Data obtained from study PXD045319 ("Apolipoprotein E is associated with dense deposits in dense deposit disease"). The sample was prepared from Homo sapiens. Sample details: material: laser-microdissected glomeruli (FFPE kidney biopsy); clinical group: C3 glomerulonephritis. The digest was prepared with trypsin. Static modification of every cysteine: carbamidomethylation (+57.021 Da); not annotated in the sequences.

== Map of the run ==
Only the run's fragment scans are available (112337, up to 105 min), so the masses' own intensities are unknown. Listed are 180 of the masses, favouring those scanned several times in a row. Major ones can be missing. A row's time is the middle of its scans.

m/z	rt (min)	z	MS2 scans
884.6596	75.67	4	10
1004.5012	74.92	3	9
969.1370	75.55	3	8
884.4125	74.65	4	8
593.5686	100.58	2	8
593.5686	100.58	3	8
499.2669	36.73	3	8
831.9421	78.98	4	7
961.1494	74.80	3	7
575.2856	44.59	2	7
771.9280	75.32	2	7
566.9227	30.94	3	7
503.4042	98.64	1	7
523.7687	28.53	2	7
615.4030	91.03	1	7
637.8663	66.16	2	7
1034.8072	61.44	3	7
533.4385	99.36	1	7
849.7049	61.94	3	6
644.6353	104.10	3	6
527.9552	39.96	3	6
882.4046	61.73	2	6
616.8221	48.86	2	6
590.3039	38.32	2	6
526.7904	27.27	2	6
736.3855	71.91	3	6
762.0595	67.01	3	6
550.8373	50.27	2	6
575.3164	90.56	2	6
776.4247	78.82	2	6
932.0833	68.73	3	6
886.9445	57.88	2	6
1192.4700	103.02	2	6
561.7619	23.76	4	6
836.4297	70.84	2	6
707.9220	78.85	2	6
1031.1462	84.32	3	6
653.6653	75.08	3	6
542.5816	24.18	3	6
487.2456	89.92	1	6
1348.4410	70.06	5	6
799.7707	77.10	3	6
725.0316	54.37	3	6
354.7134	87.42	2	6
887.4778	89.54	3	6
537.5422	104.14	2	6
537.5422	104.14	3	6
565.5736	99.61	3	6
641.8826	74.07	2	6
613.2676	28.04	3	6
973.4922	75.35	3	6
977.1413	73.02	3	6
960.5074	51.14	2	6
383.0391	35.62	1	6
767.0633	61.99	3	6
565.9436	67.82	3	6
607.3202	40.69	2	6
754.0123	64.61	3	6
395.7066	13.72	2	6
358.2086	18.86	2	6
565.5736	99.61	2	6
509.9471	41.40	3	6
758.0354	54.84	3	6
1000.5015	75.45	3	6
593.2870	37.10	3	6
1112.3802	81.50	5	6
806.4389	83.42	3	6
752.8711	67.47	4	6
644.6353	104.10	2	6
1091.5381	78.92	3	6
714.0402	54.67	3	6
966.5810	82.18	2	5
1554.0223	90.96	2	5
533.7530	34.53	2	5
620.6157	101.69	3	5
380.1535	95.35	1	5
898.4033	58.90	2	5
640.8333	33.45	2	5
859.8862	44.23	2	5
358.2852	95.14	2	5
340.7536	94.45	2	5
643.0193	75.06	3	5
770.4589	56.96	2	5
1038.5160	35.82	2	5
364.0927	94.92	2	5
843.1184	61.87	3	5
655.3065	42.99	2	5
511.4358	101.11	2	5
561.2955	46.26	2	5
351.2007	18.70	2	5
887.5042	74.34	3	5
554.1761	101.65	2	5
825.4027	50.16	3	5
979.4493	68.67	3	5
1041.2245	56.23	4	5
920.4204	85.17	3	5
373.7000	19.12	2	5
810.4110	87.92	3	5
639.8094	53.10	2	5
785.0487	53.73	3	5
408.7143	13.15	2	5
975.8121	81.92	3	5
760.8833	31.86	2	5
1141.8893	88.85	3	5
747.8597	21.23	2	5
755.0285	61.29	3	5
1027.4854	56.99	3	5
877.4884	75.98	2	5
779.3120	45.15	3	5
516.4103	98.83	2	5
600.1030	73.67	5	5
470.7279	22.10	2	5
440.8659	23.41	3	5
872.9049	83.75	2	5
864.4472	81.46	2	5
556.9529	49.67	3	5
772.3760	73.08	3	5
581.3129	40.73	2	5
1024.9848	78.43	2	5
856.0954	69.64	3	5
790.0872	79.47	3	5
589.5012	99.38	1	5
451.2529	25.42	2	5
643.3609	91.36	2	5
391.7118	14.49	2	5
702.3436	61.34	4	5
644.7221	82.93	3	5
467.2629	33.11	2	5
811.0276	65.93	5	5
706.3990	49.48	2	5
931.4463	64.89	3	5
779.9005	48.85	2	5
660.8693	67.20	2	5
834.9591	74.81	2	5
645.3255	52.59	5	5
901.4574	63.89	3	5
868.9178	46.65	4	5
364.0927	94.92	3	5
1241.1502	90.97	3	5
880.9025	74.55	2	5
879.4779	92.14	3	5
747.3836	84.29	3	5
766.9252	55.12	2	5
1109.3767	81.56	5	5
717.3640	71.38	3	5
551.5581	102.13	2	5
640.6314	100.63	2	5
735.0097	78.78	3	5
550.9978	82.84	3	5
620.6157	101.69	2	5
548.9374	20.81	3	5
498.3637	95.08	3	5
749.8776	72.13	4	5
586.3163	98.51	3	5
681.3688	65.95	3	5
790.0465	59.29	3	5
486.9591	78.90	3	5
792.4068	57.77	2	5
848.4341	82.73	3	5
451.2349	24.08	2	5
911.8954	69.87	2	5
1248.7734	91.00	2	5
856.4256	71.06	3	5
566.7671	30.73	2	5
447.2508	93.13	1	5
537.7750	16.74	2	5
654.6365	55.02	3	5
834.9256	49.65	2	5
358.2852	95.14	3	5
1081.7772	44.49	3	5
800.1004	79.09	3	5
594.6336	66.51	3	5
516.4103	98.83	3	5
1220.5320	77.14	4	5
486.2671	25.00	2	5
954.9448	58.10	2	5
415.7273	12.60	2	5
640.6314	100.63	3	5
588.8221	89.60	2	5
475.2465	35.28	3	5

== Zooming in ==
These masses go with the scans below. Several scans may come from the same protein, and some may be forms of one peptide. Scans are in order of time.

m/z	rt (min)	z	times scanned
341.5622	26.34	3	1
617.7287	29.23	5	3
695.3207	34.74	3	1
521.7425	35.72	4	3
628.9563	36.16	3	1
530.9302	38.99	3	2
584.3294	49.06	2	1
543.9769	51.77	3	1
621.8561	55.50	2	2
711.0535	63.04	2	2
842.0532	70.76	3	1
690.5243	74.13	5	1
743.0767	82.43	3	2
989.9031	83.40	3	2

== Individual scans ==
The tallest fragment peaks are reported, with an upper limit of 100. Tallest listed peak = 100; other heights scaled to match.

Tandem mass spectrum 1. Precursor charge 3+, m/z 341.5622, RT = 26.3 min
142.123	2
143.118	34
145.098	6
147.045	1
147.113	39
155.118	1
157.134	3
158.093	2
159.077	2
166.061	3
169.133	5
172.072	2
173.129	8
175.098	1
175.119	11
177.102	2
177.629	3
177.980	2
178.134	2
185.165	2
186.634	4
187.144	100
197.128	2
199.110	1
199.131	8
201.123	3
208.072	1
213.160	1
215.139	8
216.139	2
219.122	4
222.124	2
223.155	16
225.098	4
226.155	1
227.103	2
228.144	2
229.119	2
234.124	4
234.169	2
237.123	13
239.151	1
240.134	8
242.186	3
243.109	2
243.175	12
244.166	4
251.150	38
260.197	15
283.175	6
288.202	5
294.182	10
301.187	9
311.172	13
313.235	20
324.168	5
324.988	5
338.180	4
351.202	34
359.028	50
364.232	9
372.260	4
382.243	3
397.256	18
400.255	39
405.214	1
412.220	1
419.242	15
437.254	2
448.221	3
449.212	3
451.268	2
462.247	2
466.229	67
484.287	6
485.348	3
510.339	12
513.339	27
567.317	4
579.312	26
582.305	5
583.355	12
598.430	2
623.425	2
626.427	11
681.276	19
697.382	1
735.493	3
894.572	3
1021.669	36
Peak identities: y1 +K = 147.11, y2 +L = 260.20, y3 +H = 397.26, y3^2 = 199.13, y4 +L = 510.34, y5 +I = 623.43, b2 +GT = 159.08, b3 +K[Methyl] = 301.19, b4 +V = 400.26, b5 +I = 513.34, b6 +L = 626.43, b7^2 +H = 382.24, y2-H2O = 242.19, b3-H2O = 283.18, a4 = 372.26, a6 = 598.43, internal-ILH = 364.23
Top candidate: GTK[Methyl]VILHLK, fairly confident

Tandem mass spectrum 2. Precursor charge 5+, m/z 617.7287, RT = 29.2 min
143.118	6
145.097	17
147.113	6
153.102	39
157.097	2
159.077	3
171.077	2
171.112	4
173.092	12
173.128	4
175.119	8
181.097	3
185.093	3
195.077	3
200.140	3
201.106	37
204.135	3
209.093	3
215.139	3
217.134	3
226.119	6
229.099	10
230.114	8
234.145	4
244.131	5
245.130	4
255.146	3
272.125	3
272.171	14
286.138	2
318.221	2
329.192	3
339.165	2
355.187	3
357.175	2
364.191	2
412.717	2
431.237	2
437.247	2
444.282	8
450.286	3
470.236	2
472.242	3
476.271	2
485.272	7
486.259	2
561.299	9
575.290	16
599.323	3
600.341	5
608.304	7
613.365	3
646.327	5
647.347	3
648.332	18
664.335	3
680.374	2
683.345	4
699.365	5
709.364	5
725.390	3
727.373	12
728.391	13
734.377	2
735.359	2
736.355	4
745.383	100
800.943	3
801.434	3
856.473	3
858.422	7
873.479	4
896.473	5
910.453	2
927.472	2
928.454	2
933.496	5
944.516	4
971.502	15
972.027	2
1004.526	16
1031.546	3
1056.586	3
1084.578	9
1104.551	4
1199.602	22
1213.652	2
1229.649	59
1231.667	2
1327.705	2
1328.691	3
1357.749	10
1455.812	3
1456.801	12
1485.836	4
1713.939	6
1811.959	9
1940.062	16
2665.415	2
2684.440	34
Peak identities: y1 +R = 175.12, y2 +P = 272.17, y5 +STT = 561.30, y6 +S = 648.33, y7 +P = 745.38, y8 +K = 873.48, y8^2 = 437.25, y9 +A = 944.52, y10 +S = 1031.55, y12 +PT = 1229.65, y13 +K = 1357.75, y14 +K = 1485.84, y15^2 +D = 800.94, y16 +I = 1713.94, y25 = 2684.44, b2 +AT = 173.09, y2-NH3 = 255.15, y7-H2O = 727.37, y7-H2O^2 = 364.19, y18-H2O = 1940.06, b14-NH3^2 = 734.38, a2 = 145.10, internal-PS-CO = 157.10, internal-SA = 159.08, internal-PS = 185.09, internal-AK = 200.14, internal-PM-CO = 201.11, internal-PF-CO = 217.13, internal-PM = 229.10, internal-DK = 244.13, internal-PF = 245.13, internal-PSS = 272.13, internal-PST = 286.14, internal-PTSA = 357.18, internal-PTSAK = 485.27
Top candidate: ATPMPSRPSTTPFIDKKPTSAKPSSTTPR, confident

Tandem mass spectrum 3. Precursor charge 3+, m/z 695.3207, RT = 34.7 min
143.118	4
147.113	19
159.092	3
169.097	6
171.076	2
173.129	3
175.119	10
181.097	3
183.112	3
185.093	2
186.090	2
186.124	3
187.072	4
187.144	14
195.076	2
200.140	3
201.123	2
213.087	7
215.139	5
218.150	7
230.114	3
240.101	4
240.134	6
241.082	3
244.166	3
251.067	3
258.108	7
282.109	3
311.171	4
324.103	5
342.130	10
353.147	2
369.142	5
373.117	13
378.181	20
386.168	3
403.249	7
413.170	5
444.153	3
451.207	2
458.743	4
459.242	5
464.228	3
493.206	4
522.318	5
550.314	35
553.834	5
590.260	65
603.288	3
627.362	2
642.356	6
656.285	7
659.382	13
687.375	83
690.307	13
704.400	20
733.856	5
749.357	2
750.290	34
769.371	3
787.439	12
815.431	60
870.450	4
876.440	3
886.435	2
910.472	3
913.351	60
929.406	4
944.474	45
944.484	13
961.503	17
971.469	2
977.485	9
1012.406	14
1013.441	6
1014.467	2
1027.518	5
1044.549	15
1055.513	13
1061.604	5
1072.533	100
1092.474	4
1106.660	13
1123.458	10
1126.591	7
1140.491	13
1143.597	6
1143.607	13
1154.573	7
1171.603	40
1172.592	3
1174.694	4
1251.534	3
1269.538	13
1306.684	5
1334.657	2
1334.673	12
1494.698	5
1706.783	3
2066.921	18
Peak identities: y1 +K = 147.11, y2 +A = 218.15, y3 +C = 378.18, y4 +D = 493.21, y5 +P = 590.26, y6 +C = 750.29, y7 +Y = 913.35, y9 +QV = 1140.49, y10 +E = 1269.54, b3 +RFV = 403.25, b4 +F = 550.31, b5 +H = 687.38, b6 +Q = 815.43, b7 +E = 944.47, b8 +Q = 1072.53, b9 +V = 1171.60, b10 +Y = 1334.66, b11 +C = 1494.70, b13 +PD = 1706.78, y2-H2O = 200.14, y2-NH3 = 201.12, y9-NH3 = 1123.46, b7-NH3^2 = 464.23, b8-NH3 = 1055.51, b9-NH3 = 1154.57, a4 = 522.32, a5 = 659.38, a6 = 787.44, a9 = 1143.61, internal-PD-CO = 185.09, internal-PD = 213.09, internal-QE-CO = 230.11, internal-QE = 258.11, internal-YC = 324.10, internal-CPD = 373.12, internal-QEQ = 386.17, internal-PDCA = 444.15
Top candidate: RFVFHQEQVYCPDCAK, confident

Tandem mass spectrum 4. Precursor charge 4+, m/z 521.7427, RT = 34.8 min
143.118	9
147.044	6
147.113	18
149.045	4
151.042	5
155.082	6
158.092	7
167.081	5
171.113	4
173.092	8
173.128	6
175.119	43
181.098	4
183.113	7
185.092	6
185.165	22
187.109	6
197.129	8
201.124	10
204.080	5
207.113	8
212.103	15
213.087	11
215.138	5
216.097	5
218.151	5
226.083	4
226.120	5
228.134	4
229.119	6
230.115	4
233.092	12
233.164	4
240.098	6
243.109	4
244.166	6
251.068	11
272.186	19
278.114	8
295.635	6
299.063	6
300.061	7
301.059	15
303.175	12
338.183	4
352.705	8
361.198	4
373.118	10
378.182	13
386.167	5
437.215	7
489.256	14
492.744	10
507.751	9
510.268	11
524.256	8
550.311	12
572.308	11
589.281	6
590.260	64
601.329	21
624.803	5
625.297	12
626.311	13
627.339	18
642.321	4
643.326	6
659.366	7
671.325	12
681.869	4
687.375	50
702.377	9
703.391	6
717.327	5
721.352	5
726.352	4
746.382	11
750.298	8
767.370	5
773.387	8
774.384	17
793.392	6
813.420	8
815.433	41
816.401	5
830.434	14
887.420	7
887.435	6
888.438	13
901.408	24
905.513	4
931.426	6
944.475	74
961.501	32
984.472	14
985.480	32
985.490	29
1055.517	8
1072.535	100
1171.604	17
The same neutral mass as scan 3, at another charge and at about the same time. Recurring here: scan 3's b7, b8, b9, y1, y2, y3, y5 and y6.
Peak identities: y1 +K = 147.11, y2 +A = 218.15, y3 +C = 378.18, y5 +PD = 590.26, y5^2 = 295.64, y6 +C = 750.30, b4 = 550.31, b5 +H = 687.38, b6 +Q = 815.43, b7 +E = 944.48, b8 +Q = 1072.54, b9 +V = 1171.60, y2-NH3 = 201.12, b8-NH3 = 1055.52, internal-CPD = 373.12, internal-QEQ = 386.17
Top candidate: RFVFHQEQVYCPDCAK, confident

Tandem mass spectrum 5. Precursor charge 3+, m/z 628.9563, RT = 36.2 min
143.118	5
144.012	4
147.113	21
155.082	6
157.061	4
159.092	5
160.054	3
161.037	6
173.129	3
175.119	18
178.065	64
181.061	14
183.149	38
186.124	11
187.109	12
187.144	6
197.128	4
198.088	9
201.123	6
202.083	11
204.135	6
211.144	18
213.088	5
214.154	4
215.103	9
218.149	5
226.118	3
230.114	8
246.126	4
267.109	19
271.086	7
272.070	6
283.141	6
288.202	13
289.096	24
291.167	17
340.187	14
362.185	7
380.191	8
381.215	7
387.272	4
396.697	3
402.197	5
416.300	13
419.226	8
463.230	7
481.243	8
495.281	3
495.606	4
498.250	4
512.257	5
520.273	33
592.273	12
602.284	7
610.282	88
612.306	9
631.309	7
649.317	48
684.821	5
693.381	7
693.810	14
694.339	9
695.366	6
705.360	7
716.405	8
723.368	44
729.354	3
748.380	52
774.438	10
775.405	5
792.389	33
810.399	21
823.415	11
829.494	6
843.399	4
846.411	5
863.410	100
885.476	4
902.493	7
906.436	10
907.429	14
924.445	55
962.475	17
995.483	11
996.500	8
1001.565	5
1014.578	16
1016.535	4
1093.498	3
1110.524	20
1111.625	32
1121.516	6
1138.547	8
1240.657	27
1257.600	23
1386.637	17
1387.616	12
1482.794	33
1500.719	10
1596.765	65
Peak identities: y1 +K = 147.11, y2 +A = 218.15, y3 +Y = 381.22, y7 = 823.42, y8 +T = 924.45, y9 +A = 995.48, y9^2 = 498.25, y10 +D = 1110.52, y11 +F = 1257.60, y12 +E = 1386.64, y12^2 = 693.81, y14 +PI = 1596.77, b2 +CQ = 289.10, y2-NH3 = 201.12, y6-H2O = 748.38, y8-H2O = 906.44, y8-NH3 = 907.43, y10-NH3 = 1093.50, y12-H2O^2 = 684.82, b2-H2O = 271.09, b2-NH3 = 272.07, internal-ATG = 230.11, internal-PIE = 340.19, internal-PIEFD = 602.28
Top candidate: CQPIEFDATGNRDYAK, confident
Likely co-fragmented peptide: HELTEISNVDVETQSGK, 3+, precursor 629.31. Ions: y2 = 204.14, b2 = 267.11, y3 = 291.17, b3 = 380.19, y4 = 419.23, b4 = 481.24, y5 = 520.27, b5 = 610.28, y6 = 649.32, b6 = 723.37, b7 = 810.40, y8 = 863.41, y9 = 962.48, b10 = 1138.55

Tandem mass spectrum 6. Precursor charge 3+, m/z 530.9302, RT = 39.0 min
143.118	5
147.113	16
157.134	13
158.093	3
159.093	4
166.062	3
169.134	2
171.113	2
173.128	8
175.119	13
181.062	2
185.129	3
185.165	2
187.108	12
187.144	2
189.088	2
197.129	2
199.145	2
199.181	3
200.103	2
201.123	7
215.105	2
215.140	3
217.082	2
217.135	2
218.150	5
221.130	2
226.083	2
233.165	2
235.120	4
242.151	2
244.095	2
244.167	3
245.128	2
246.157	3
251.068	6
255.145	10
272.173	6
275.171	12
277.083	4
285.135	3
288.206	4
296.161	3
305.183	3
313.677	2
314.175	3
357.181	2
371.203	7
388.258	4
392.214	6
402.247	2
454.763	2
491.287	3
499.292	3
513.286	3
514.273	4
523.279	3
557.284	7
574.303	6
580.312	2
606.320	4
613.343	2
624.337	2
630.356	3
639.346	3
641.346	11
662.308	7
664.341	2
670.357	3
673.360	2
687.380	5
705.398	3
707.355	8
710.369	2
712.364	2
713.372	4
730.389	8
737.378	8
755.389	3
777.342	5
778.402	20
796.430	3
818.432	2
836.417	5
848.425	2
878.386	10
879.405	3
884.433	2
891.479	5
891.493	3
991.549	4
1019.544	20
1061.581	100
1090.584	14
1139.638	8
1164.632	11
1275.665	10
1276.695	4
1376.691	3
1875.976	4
Peak identities: y1 +K = 147.11, y2 +A = 218.15, y3 +S = 305.18, y4 +S = 392.21, y5 +V = 491.29, y6 +D = 606.32, y7 +T = 707.36, y12 = 1376.69, b2 +DV = 215.11, b3 +R = 371.20, b4 +W = 557.28, b6 +PT = 755.39, b7 +E = 884.43, y2-NH3 = 201.12, b6-H2O = 737.38, a2 = 187.11, immonium W = 159.09
Top candidate: DVRWPTETDVSSAK, confident

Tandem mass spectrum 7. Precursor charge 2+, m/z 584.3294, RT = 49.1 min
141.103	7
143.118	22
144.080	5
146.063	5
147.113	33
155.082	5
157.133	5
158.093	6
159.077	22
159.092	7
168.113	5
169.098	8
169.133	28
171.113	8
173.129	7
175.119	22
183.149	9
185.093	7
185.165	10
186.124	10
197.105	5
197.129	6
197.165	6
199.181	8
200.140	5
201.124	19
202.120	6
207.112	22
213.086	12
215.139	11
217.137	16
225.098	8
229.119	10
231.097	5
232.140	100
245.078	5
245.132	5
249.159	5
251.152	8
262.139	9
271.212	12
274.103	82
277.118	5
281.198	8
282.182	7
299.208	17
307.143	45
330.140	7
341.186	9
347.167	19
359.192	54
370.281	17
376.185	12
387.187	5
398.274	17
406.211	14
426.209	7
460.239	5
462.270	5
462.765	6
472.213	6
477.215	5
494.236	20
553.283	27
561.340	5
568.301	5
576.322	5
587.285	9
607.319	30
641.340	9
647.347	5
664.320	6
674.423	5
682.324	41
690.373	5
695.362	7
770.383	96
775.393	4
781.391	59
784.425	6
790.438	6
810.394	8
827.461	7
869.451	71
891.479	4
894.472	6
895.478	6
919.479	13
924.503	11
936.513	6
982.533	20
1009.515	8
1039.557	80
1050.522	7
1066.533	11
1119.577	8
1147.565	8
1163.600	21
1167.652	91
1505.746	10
Peak identities: y1 +R = 175.12, y2 +G = 232.14, y3 +N[Deamidated] = 347.17, y4 +F = 494.24, y5 +I = 607.32, y6 +Y = 770.38, y7 +V = 869.45, y8 +I = 982.53, y9 +G = 1039.56, b2 +KG = 186.12, b3 +I = 299.21, b4 +V = 398.27, b5 +Y = 561.34, b6 +I = 674.42, b8 +FN[Deamidated] = 936.51, y1-NH3 = 158.09, y3-NH3 = 330.14, b2-H2O = 168.11, b2-NH3 = 169.10, b3-H2O = 281.20, b3-NH3 = 282.18, a3 = 271.21, a4 = 370.28, precursor = 1167.65, internal-IFN[Deamidated] = 376.19
Top candidate: KGIVYIFN[Deamidated]GR, confident

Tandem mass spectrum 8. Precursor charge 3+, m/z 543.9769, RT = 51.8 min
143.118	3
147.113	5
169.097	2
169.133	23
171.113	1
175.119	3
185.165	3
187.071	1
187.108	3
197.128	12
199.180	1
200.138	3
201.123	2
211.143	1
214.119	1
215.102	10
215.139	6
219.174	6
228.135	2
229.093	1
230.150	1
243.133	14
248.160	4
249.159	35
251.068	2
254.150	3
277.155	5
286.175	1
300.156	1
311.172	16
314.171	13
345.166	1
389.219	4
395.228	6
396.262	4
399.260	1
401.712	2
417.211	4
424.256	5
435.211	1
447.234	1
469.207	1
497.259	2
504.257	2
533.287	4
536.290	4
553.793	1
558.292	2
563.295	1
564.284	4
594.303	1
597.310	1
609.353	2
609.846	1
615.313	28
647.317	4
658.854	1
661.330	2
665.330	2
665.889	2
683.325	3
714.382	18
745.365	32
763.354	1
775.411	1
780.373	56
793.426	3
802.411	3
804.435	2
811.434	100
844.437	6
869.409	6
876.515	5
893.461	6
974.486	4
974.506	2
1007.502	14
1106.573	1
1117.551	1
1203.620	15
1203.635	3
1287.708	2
Peak identities: y1 +K = 147.11, y2 +T = 248.16, y9 = 876.52, y12^2 +NNL = 609.35, y13^2 +I = 665.89, b2 +AD = 187.07, b3 +L = 300.16, b8 = 811.43, y2-H2O = 230.15, b4-H2O = 395.23, b8-H2O = 793.43, internal-TIA = 286.18
Top candidate: ADLINNLGTIAK[Methyl]SGTK, doubtful

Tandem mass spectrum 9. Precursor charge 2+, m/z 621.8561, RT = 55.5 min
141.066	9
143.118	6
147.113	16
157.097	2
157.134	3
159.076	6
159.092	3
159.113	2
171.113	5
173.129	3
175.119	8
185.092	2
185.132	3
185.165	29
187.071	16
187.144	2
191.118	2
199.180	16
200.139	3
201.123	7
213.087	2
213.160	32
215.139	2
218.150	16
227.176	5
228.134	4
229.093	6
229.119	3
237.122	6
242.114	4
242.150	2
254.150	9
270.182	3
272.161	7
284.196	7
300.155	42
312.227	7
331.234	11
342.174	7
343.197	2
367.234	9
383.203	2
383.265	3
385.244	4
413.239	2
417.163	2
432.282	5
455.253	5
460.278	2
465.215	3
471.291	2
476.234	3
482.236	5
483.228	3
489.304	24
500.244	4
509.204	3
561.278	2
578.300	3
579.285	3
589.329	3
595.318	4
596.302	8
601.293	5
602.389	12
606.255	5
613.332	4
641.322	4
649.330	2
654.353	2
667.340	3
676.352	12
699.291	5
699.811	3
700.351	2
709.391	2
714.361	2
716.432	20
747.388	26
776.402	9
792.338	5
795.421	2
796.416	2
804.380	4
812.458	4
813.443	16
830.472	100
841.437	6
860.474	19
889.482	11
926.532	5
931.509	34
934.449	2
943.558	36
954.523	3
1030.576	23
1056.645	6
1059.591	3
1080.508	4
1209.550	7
Peak identities: y1 +K = 147.11, y2 +A = 218.15, y3 +I = 331.23, y4 +T = 432.28, y5 +G = 489.30, y6 +L = 602.39, y7 +N = 716.43, y8 +N = 830.47, y9 +I = 943.56, y10 +L = 1056.65, b2 +AD = 187.07, b3 +L = 300.16, b4 +I = 413.24, b6 +NN = 641.32, y2-H2O = 200.14, y2-NH3 = 201.12, y5-H2O = 471.29, y8-H2O = 812.46, y8-NH3 = 813.44, y9-NH3 = 926.53, a2 = 159.08, a3 = 272.16, a4 = 385.24, a6 = 613.33, internal-LG-CO = 143.12, internal-LG = 171.11, internal-TI-CO = 187.14, internal-LI-CO = 199.18, internal-TI = 215.14, internal-LI = 227.18, internal-IN = 228.13, internal-NN = 229.09, internal-DL = 229.12, internal-INN = 342.17, internal-GTIA = 343.20
Top candidate: ADLINNLGTIAK, confident
Likely co-fragmented peptide: VLVALASEELAK, 2+, precursor 621.87. Ions: b2 = 213.16, b3 = 312.23, b4 = 383.27, y4 = 460.28, y6 = 676.35, y7 = 747.39, y8 = 860.47, y9 = 931.51, y10 = 1030.58

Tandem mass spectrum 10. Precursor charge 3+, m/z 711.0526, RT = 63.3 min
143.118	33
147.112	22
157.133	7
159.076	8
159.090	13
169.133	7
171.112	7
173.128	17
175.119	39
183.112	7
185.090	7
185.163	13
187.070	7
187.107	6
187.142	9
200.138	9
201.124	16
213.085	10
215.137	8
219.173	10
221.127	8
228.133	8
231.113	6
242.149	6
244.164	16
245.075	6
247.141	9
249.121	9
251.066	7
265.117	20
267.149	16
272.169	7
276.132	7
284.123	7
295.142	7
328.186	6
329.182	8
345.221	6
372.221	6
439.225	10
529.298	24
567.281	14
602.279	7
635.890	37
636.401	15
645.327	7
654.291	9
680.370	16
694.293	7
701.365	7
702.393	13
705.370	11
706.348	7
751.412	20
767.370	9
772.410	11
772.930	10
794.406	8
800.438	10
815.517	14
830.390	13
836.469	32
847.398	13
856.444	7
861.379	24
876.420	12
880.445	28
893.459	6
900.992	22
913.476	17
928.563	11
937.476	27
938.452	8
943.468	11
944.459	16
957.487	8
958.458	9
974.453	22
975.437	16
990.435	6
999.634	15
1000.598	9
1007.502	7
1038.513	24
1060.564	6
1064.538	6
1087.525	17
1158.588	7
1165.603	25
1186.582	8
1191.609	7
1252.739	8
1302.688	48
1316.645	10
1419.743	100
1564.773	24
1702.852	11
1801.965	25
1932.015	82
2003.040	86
Peak identities: y1 +R = 175.12, y9 = 999.63, y11^2 +EK[Methyl] = 635.89, y16^2 = 836.47, y17^2 +E = 900.99, y18 +M = 1932.02, y19 +A = 2003.04, b2 +KA = 200.14, b9 = 861.38, b10 +E = 990.44, b12^2 +K[Methyl]A = 602.28, b13 +L = 1316.65, y11-H2O = 1252.74, y18-H2O^2 = 957.49, b2-NH3 = 183.11, precursor-NH3^3 = 705.37
Top candidate: KAMEGAGTDEK[Methyl]ALIEILATR, fairly confident

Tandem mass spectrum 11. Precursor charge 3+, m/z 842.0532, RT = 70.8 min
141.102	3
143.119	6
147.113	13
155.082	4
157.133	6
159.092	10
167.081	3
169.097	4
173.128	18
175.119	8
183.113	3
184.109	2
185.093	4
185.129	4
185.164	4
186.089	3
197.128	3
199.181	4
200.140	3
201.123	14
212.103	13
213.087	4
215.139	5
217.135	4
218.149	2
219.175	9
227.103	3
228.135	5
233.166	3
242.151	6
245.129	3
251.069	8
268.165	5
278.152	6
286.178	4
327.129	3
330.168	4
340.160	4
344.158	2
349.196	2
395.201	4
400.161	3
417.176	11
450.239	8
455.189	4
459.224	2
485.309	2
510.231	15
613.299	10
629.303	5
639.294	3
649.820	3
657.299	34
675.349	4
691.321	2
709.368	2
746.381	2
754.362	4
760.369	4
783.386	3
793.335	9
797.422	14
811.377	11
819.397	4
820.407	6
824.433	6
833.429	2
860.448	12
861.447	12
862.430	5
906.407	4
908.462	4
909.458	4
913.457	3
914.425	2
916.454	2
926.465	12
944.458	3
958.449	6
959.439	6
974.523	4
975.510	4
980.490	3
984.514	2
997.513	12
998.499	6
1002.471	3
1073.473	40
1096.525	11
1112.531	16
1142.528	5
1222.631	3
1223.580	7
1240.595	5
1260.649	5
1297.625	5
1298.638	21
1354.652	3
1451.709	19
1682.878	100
Peak identities: y1 +K = 147.11, y2 +M = 278.15, y3 +A = 349.20, y4 +T = 450.24, y5 +Y = 613.30, y7 +AL = 797.42, y8 +E = 926.47, y9 +A = 997.51, y10 +D = 1112.53, y11 +Q = 1240.60, y12 +N = 1354.65, y13 +P = 1451.71, b4 = 395.20, b5 +D = 510.23, b6 +F = 657.30, b7 +P = 754.36, b8 +G = 811.38, b9 +F = 958.45, b10 +D = 1073.47, y6-NH3 = 709.37, y8-H2O = 908.46, y9-NH3 = 980.49, y11-NH3 = 1223.58, b6-H2O = 639.29, a6 = 629.30, a8 = 783.39, internal-DPN = 327.13, internal-HDF = 400.16, internal-DFPG = 417.18, internal-DPNQ = 455.19, y8-H2O iso1 = 909.46
Top candidate: GSIHDFPGFDPNQDAEALYTAMK, confident

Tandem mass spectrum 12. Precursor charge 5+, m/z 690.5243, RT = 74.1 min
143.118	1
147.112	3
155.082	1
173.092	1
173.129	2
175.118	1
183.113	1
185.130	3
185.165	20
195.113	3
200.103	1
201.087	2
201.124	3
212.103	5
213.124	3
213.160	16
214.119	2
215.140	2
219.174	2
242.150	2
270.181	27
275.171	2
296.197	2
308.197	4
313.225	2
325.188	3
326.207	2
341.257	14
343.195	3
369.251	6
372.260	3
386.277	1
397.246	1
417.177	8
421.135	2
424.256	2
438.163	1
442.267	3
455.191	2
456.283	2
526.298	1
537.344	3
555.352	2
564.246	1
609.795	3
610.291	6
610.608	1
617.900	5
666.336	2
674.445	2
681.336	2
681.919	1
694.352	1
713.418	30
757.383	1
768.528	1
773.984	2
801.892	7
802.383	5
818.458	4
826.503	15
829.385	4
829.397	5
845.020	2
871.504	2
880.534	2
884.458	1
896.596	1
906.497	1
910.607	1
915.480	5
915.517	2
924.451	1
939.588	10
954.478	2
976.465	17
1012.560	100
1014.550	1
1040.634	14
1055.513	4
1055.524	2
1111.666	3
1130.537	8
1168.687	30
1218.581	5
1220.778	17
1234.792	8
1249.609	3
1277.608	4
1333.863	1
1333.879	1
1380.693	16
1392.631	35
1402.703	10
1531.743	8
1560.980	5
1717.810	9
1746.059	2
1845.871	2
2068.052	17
Peak identities: y1 +K = 147.11, y9 = 954.48, y10 +T = 1055.52, y11 +Y = 1218.58, y11^2 = 609.80, y12^2 +L = 666.34, y13 +A = 1402.70, y14 +E = 1531.74, y15^2 +A = 801.89, y16 +D = 1717.81, y17 +Q = 1845.87, b7 = 829.40, b8 +F = 976.47, b10 +PG = 1130.54, b11 +F = 1277.61, b12 +D = 1392.63, b9-H2O = 1055.51, a11 = 1249.61, internal-DFPG = 417.18, internal-DPNQ = 455.19
Top candidate: YRGSIHDFPGFDPNQDAEALYTAMK[Methyl]GFGSDK, fairly confident

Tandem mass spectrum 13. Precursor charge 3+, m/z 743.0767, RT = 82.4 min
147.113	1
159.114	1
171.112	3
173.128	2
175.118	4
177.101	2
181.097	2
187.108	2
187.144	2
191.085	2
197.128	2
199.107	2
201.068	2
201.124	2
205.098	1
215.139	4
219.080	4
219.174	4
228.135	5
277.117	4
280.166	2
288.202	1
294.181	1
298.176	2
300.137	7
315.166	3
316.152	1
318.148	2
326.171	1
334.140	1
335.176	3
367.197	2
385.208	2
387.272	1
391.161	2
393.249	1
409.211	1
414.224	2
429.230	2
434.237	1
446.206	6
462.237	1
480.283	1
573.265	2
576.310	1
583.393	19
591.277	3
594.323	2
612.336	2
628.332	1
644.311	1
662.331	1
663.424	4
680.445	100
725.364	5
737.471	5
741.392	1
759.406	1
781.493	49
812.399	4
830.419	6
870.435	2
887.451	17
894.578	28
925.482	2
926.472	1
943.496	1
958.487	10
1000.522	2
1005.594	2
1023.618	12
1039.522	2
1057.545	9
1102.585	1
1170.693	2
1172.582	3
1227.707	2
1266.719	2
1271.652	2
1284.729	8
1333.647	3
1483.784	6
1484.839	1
Peak identities: y1 +R = 175.12, y2 +L = 288.20, y3 +V = 387.27, y5 +PV = 583.39, y6 +P = 680.45, y7 +T = 781.49, y8 +I = 894.58, y9 +E = 1023.62, y10 +F = 1170.69, y11 +G = 1227.71, y12 +G = 1284.73, y14 +SL = 1484.84, b2 +MS = 219.08, b3 +V = 318.15, b4 +Q = 446.21, b6 +PT = 644.31, b8 +VS = 830.42, b9 +L = 943.50, b10 +G = 1000.52, b11 +G = 1057.55, b13 +FE = 1333.65, y6-NH3 = 663.42, y9-H2O = 1005.59, y12-H2O = 1266.72, b2-H2O = 201.07, b3-H2O = 300.14, b7-H2O = 725.36, b8-H2O = 812.40, b9-H2O = 925.48, b9-NH3 = 926.47, b11-H2O = 1039.52, a2 = 191.09, internal-SV-CO = 159.11, internal-LG = 171.11, internal-TV-CO = 173.13, internal-GF-CO = 177.10, internal-PT-H2O = 181.10, internal-SV = 187.11, internal-IT-CO = 187.14, internal-PV = 197.13, internal-PT = 199.11, internal-TV = 201.12, internal-GF = 205.10, internal-IT = 215.14, internal-VQ = 228.14, internal-FE = 277.12, internal-PTV-H2O = 280.17, internal-PPV = 294.18, internal-PTV = 298.18, internal-SVQ = 315.17, internal-GFE = 334.14, internal-PTVS = 385.21, internal-GGFE = 391.16, internal-PPVV = 393.25
Top candidate: MSVQPTVSLGGFEITPPVVLR, confident

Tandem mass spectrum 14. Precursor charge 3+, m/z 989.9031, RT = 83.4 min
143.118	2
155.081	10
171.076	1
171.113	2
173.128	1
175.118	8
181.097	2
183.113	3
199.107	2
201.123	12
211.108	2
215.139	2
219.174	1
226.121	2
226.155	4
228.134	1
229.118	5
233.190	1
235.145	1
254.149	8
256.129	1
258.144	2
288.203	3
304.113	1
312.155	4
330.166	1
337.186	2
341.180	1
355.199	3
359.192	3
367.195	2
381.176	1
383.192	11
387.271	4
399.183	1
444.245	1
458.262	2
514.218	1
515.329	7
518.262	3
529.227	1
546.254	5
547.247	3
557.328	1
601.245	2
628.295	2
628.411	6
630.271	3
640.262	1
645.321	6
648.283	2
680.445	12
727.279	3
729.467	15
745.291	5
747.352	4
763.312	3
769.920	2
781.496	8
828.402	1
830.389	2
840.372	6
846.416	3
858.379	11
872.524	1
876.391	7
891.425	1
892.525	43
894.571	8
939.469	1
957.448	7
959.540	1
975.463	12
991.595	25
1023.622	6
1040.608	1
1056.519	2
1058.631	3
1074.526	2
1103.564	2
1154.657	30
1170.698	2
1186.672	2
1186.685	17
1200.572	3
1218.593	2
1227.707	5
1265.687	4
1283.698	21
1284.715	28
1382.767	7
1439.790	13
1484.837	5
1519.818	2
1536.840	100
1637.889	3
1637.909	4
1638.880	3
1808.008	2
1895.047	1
Against scan 13, this peptide measures about 740.48 Da heavier. The peaks in common include that scan's y6, y7, y8, y9, y10, y11, y12 and y14. Moved by the same mass: that scan's b3 to 1058.63 (b10 here), b4 to 1186.69 (b11 here).
Peak identities: y1 +R = 175.12, y2 +L = 288.20, y3 +V = 387.27, y6 +PPV = 680.45, y7 +T = 781.50, y8 +I = 894.57, y9 +E = 1023.62, y10 +F = 1170.70, y11 +G = 1227.71, y12 +G = 1284.72, y14 +SL = 1484.84, b2 +VT = 201.12, b8 = 872.52, b10 +SV = 1058.63, b11 +Q = 1186.69, b2-H2O = 183.11, b10-H2O = 1040.61, a2 = 173.13, internal-LGG = 228.13, internal-SLG = 258.14
Top candidate: VTLATLK[Methyl]MSVQPTVSLGGFEITPPVVLR, leaning

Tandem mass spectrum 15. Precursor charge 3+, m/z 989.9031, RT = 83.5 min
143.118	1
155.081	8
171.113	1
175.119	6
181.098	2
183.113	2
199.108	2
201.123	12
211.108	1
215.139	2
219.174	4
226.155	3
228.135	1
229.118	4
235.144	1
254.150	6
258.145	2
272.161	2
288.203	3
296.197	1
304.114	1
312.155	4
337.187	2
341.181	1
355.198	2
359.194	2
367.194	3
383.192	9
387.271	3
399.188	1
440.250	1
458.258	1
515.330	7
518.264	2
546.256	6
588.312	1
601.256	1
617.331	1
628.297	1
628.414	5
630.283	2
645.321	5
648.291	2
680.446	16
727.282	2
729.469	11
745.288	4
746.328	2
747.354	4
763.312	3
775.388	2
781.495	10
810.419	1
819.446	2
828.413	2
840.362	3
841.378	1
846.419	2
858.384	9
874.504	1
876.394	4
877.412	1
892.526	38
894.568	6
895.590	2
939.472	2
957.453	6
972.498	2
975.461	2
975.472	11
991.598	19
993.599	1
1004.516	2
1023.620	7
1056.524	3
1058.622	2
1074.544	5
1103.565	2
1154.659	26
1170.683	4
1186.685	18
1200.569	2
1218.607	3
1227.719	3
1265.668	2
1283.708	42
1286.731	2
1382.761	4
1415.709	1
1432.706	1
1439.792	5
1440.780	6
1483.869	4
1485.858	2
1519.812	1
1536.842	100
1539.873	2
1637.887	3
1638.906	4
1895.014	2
Peak identities: y1 +R = 175.12, y2 +L = 288.20, y3 +V = 387.27, y6 +PPV = 680.45, y7 +T = 781.50, y8 +I = 894.57, y9 +E = 1023.62, y10 +F = 1170.68, y11 +G = 1227.72, b2 +VT = 201.12, b10 = 1058.62, b11 +Q = 1186.69, b14 +PTV = 1483.87, y24-NH3^2 = 1283.71, b2-H2O = 183.11, b3-H2O = 296.20, internal-LGG = 228.14, internal-SLG = 258.15
Top candidate: VTLATLK[Methyl]MSVQPTVSLGGFEITPPVVLR, doubtful

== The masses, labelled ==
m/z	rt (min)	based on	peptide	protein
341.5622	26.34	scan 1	GTK[Methyl]VILHLK	HSP90AA1 (or a close relative)
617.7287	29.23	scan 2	ATPMPSRPSTTPFIDKKPTSAKPSSTTPR	MAP4
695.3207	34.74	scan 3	RFVFHQEQVYCPDCAK	FHL1 (or a close relative)
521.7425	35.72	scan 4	RFVFHQEQVYCPDCAK	FHL1 (or a close relative)
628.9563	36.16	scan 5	CQPIEFDATGNRDYAK	ITGAV
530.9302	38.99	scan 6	DVRWPTETDVSSAK	MAP4
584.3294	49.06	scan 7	KGIVYIFN[Deamidated]GR	ITGAV
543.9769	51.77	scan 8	ADLINNLGTIAK[Methyl]SGTK (only a guess)	HSP90AA1 (or a close relative), if the peptide is right
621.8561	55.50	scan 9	ADLINNLGTIAK	HSP90AA1 (or a close relative)
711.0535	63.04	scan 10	KAMEGAGTDEK[Methyl]ALIEILATR	ANXA6
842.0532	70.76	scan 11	GSIHDFPGFDPNQDAEALYTAMK	ANXA6
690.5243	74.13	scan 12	YRGSIHDFPGFDPNQDAEALYTAMK[Methyl]GFGSDK	ANXA6
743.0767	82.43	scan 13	MSVQPTVSLGGFEITPPVVLR	NPM1
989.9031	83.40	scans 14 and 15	VTLATLK[Methyl]MSVQPTVSLGGFEITPPVVLR (uncertain)	NPM1, if the peptide is right

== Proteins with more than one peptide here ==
- Scans 1 and 9: 2 peptides of Heat shock protein HSP 90-alpha (HSP90AA1, P07900). These scans cover residues 101-112 and 183-191 of its 732 residues. Each could also come from a close relative. Scan 8 may belong here too.
- Scans 2 and 6: 2 peptides of Microtubule-associated protein 4 (MAP4, P27816). These scans cover residues 319-332 and 891-919 of its 1152 residues.
- Scans 5 and 7: 2 peptides of Integrin alpha-V (ITGAV, P06756). These scans cover residues 97-112 and 400-409 of its 1048 residues.
- Scans 10, 11 and 12: 3 peptides of Annexin A6 (ANXA6, P08133). These scans cover residues 10-40 and 446-465 of its 673 residues.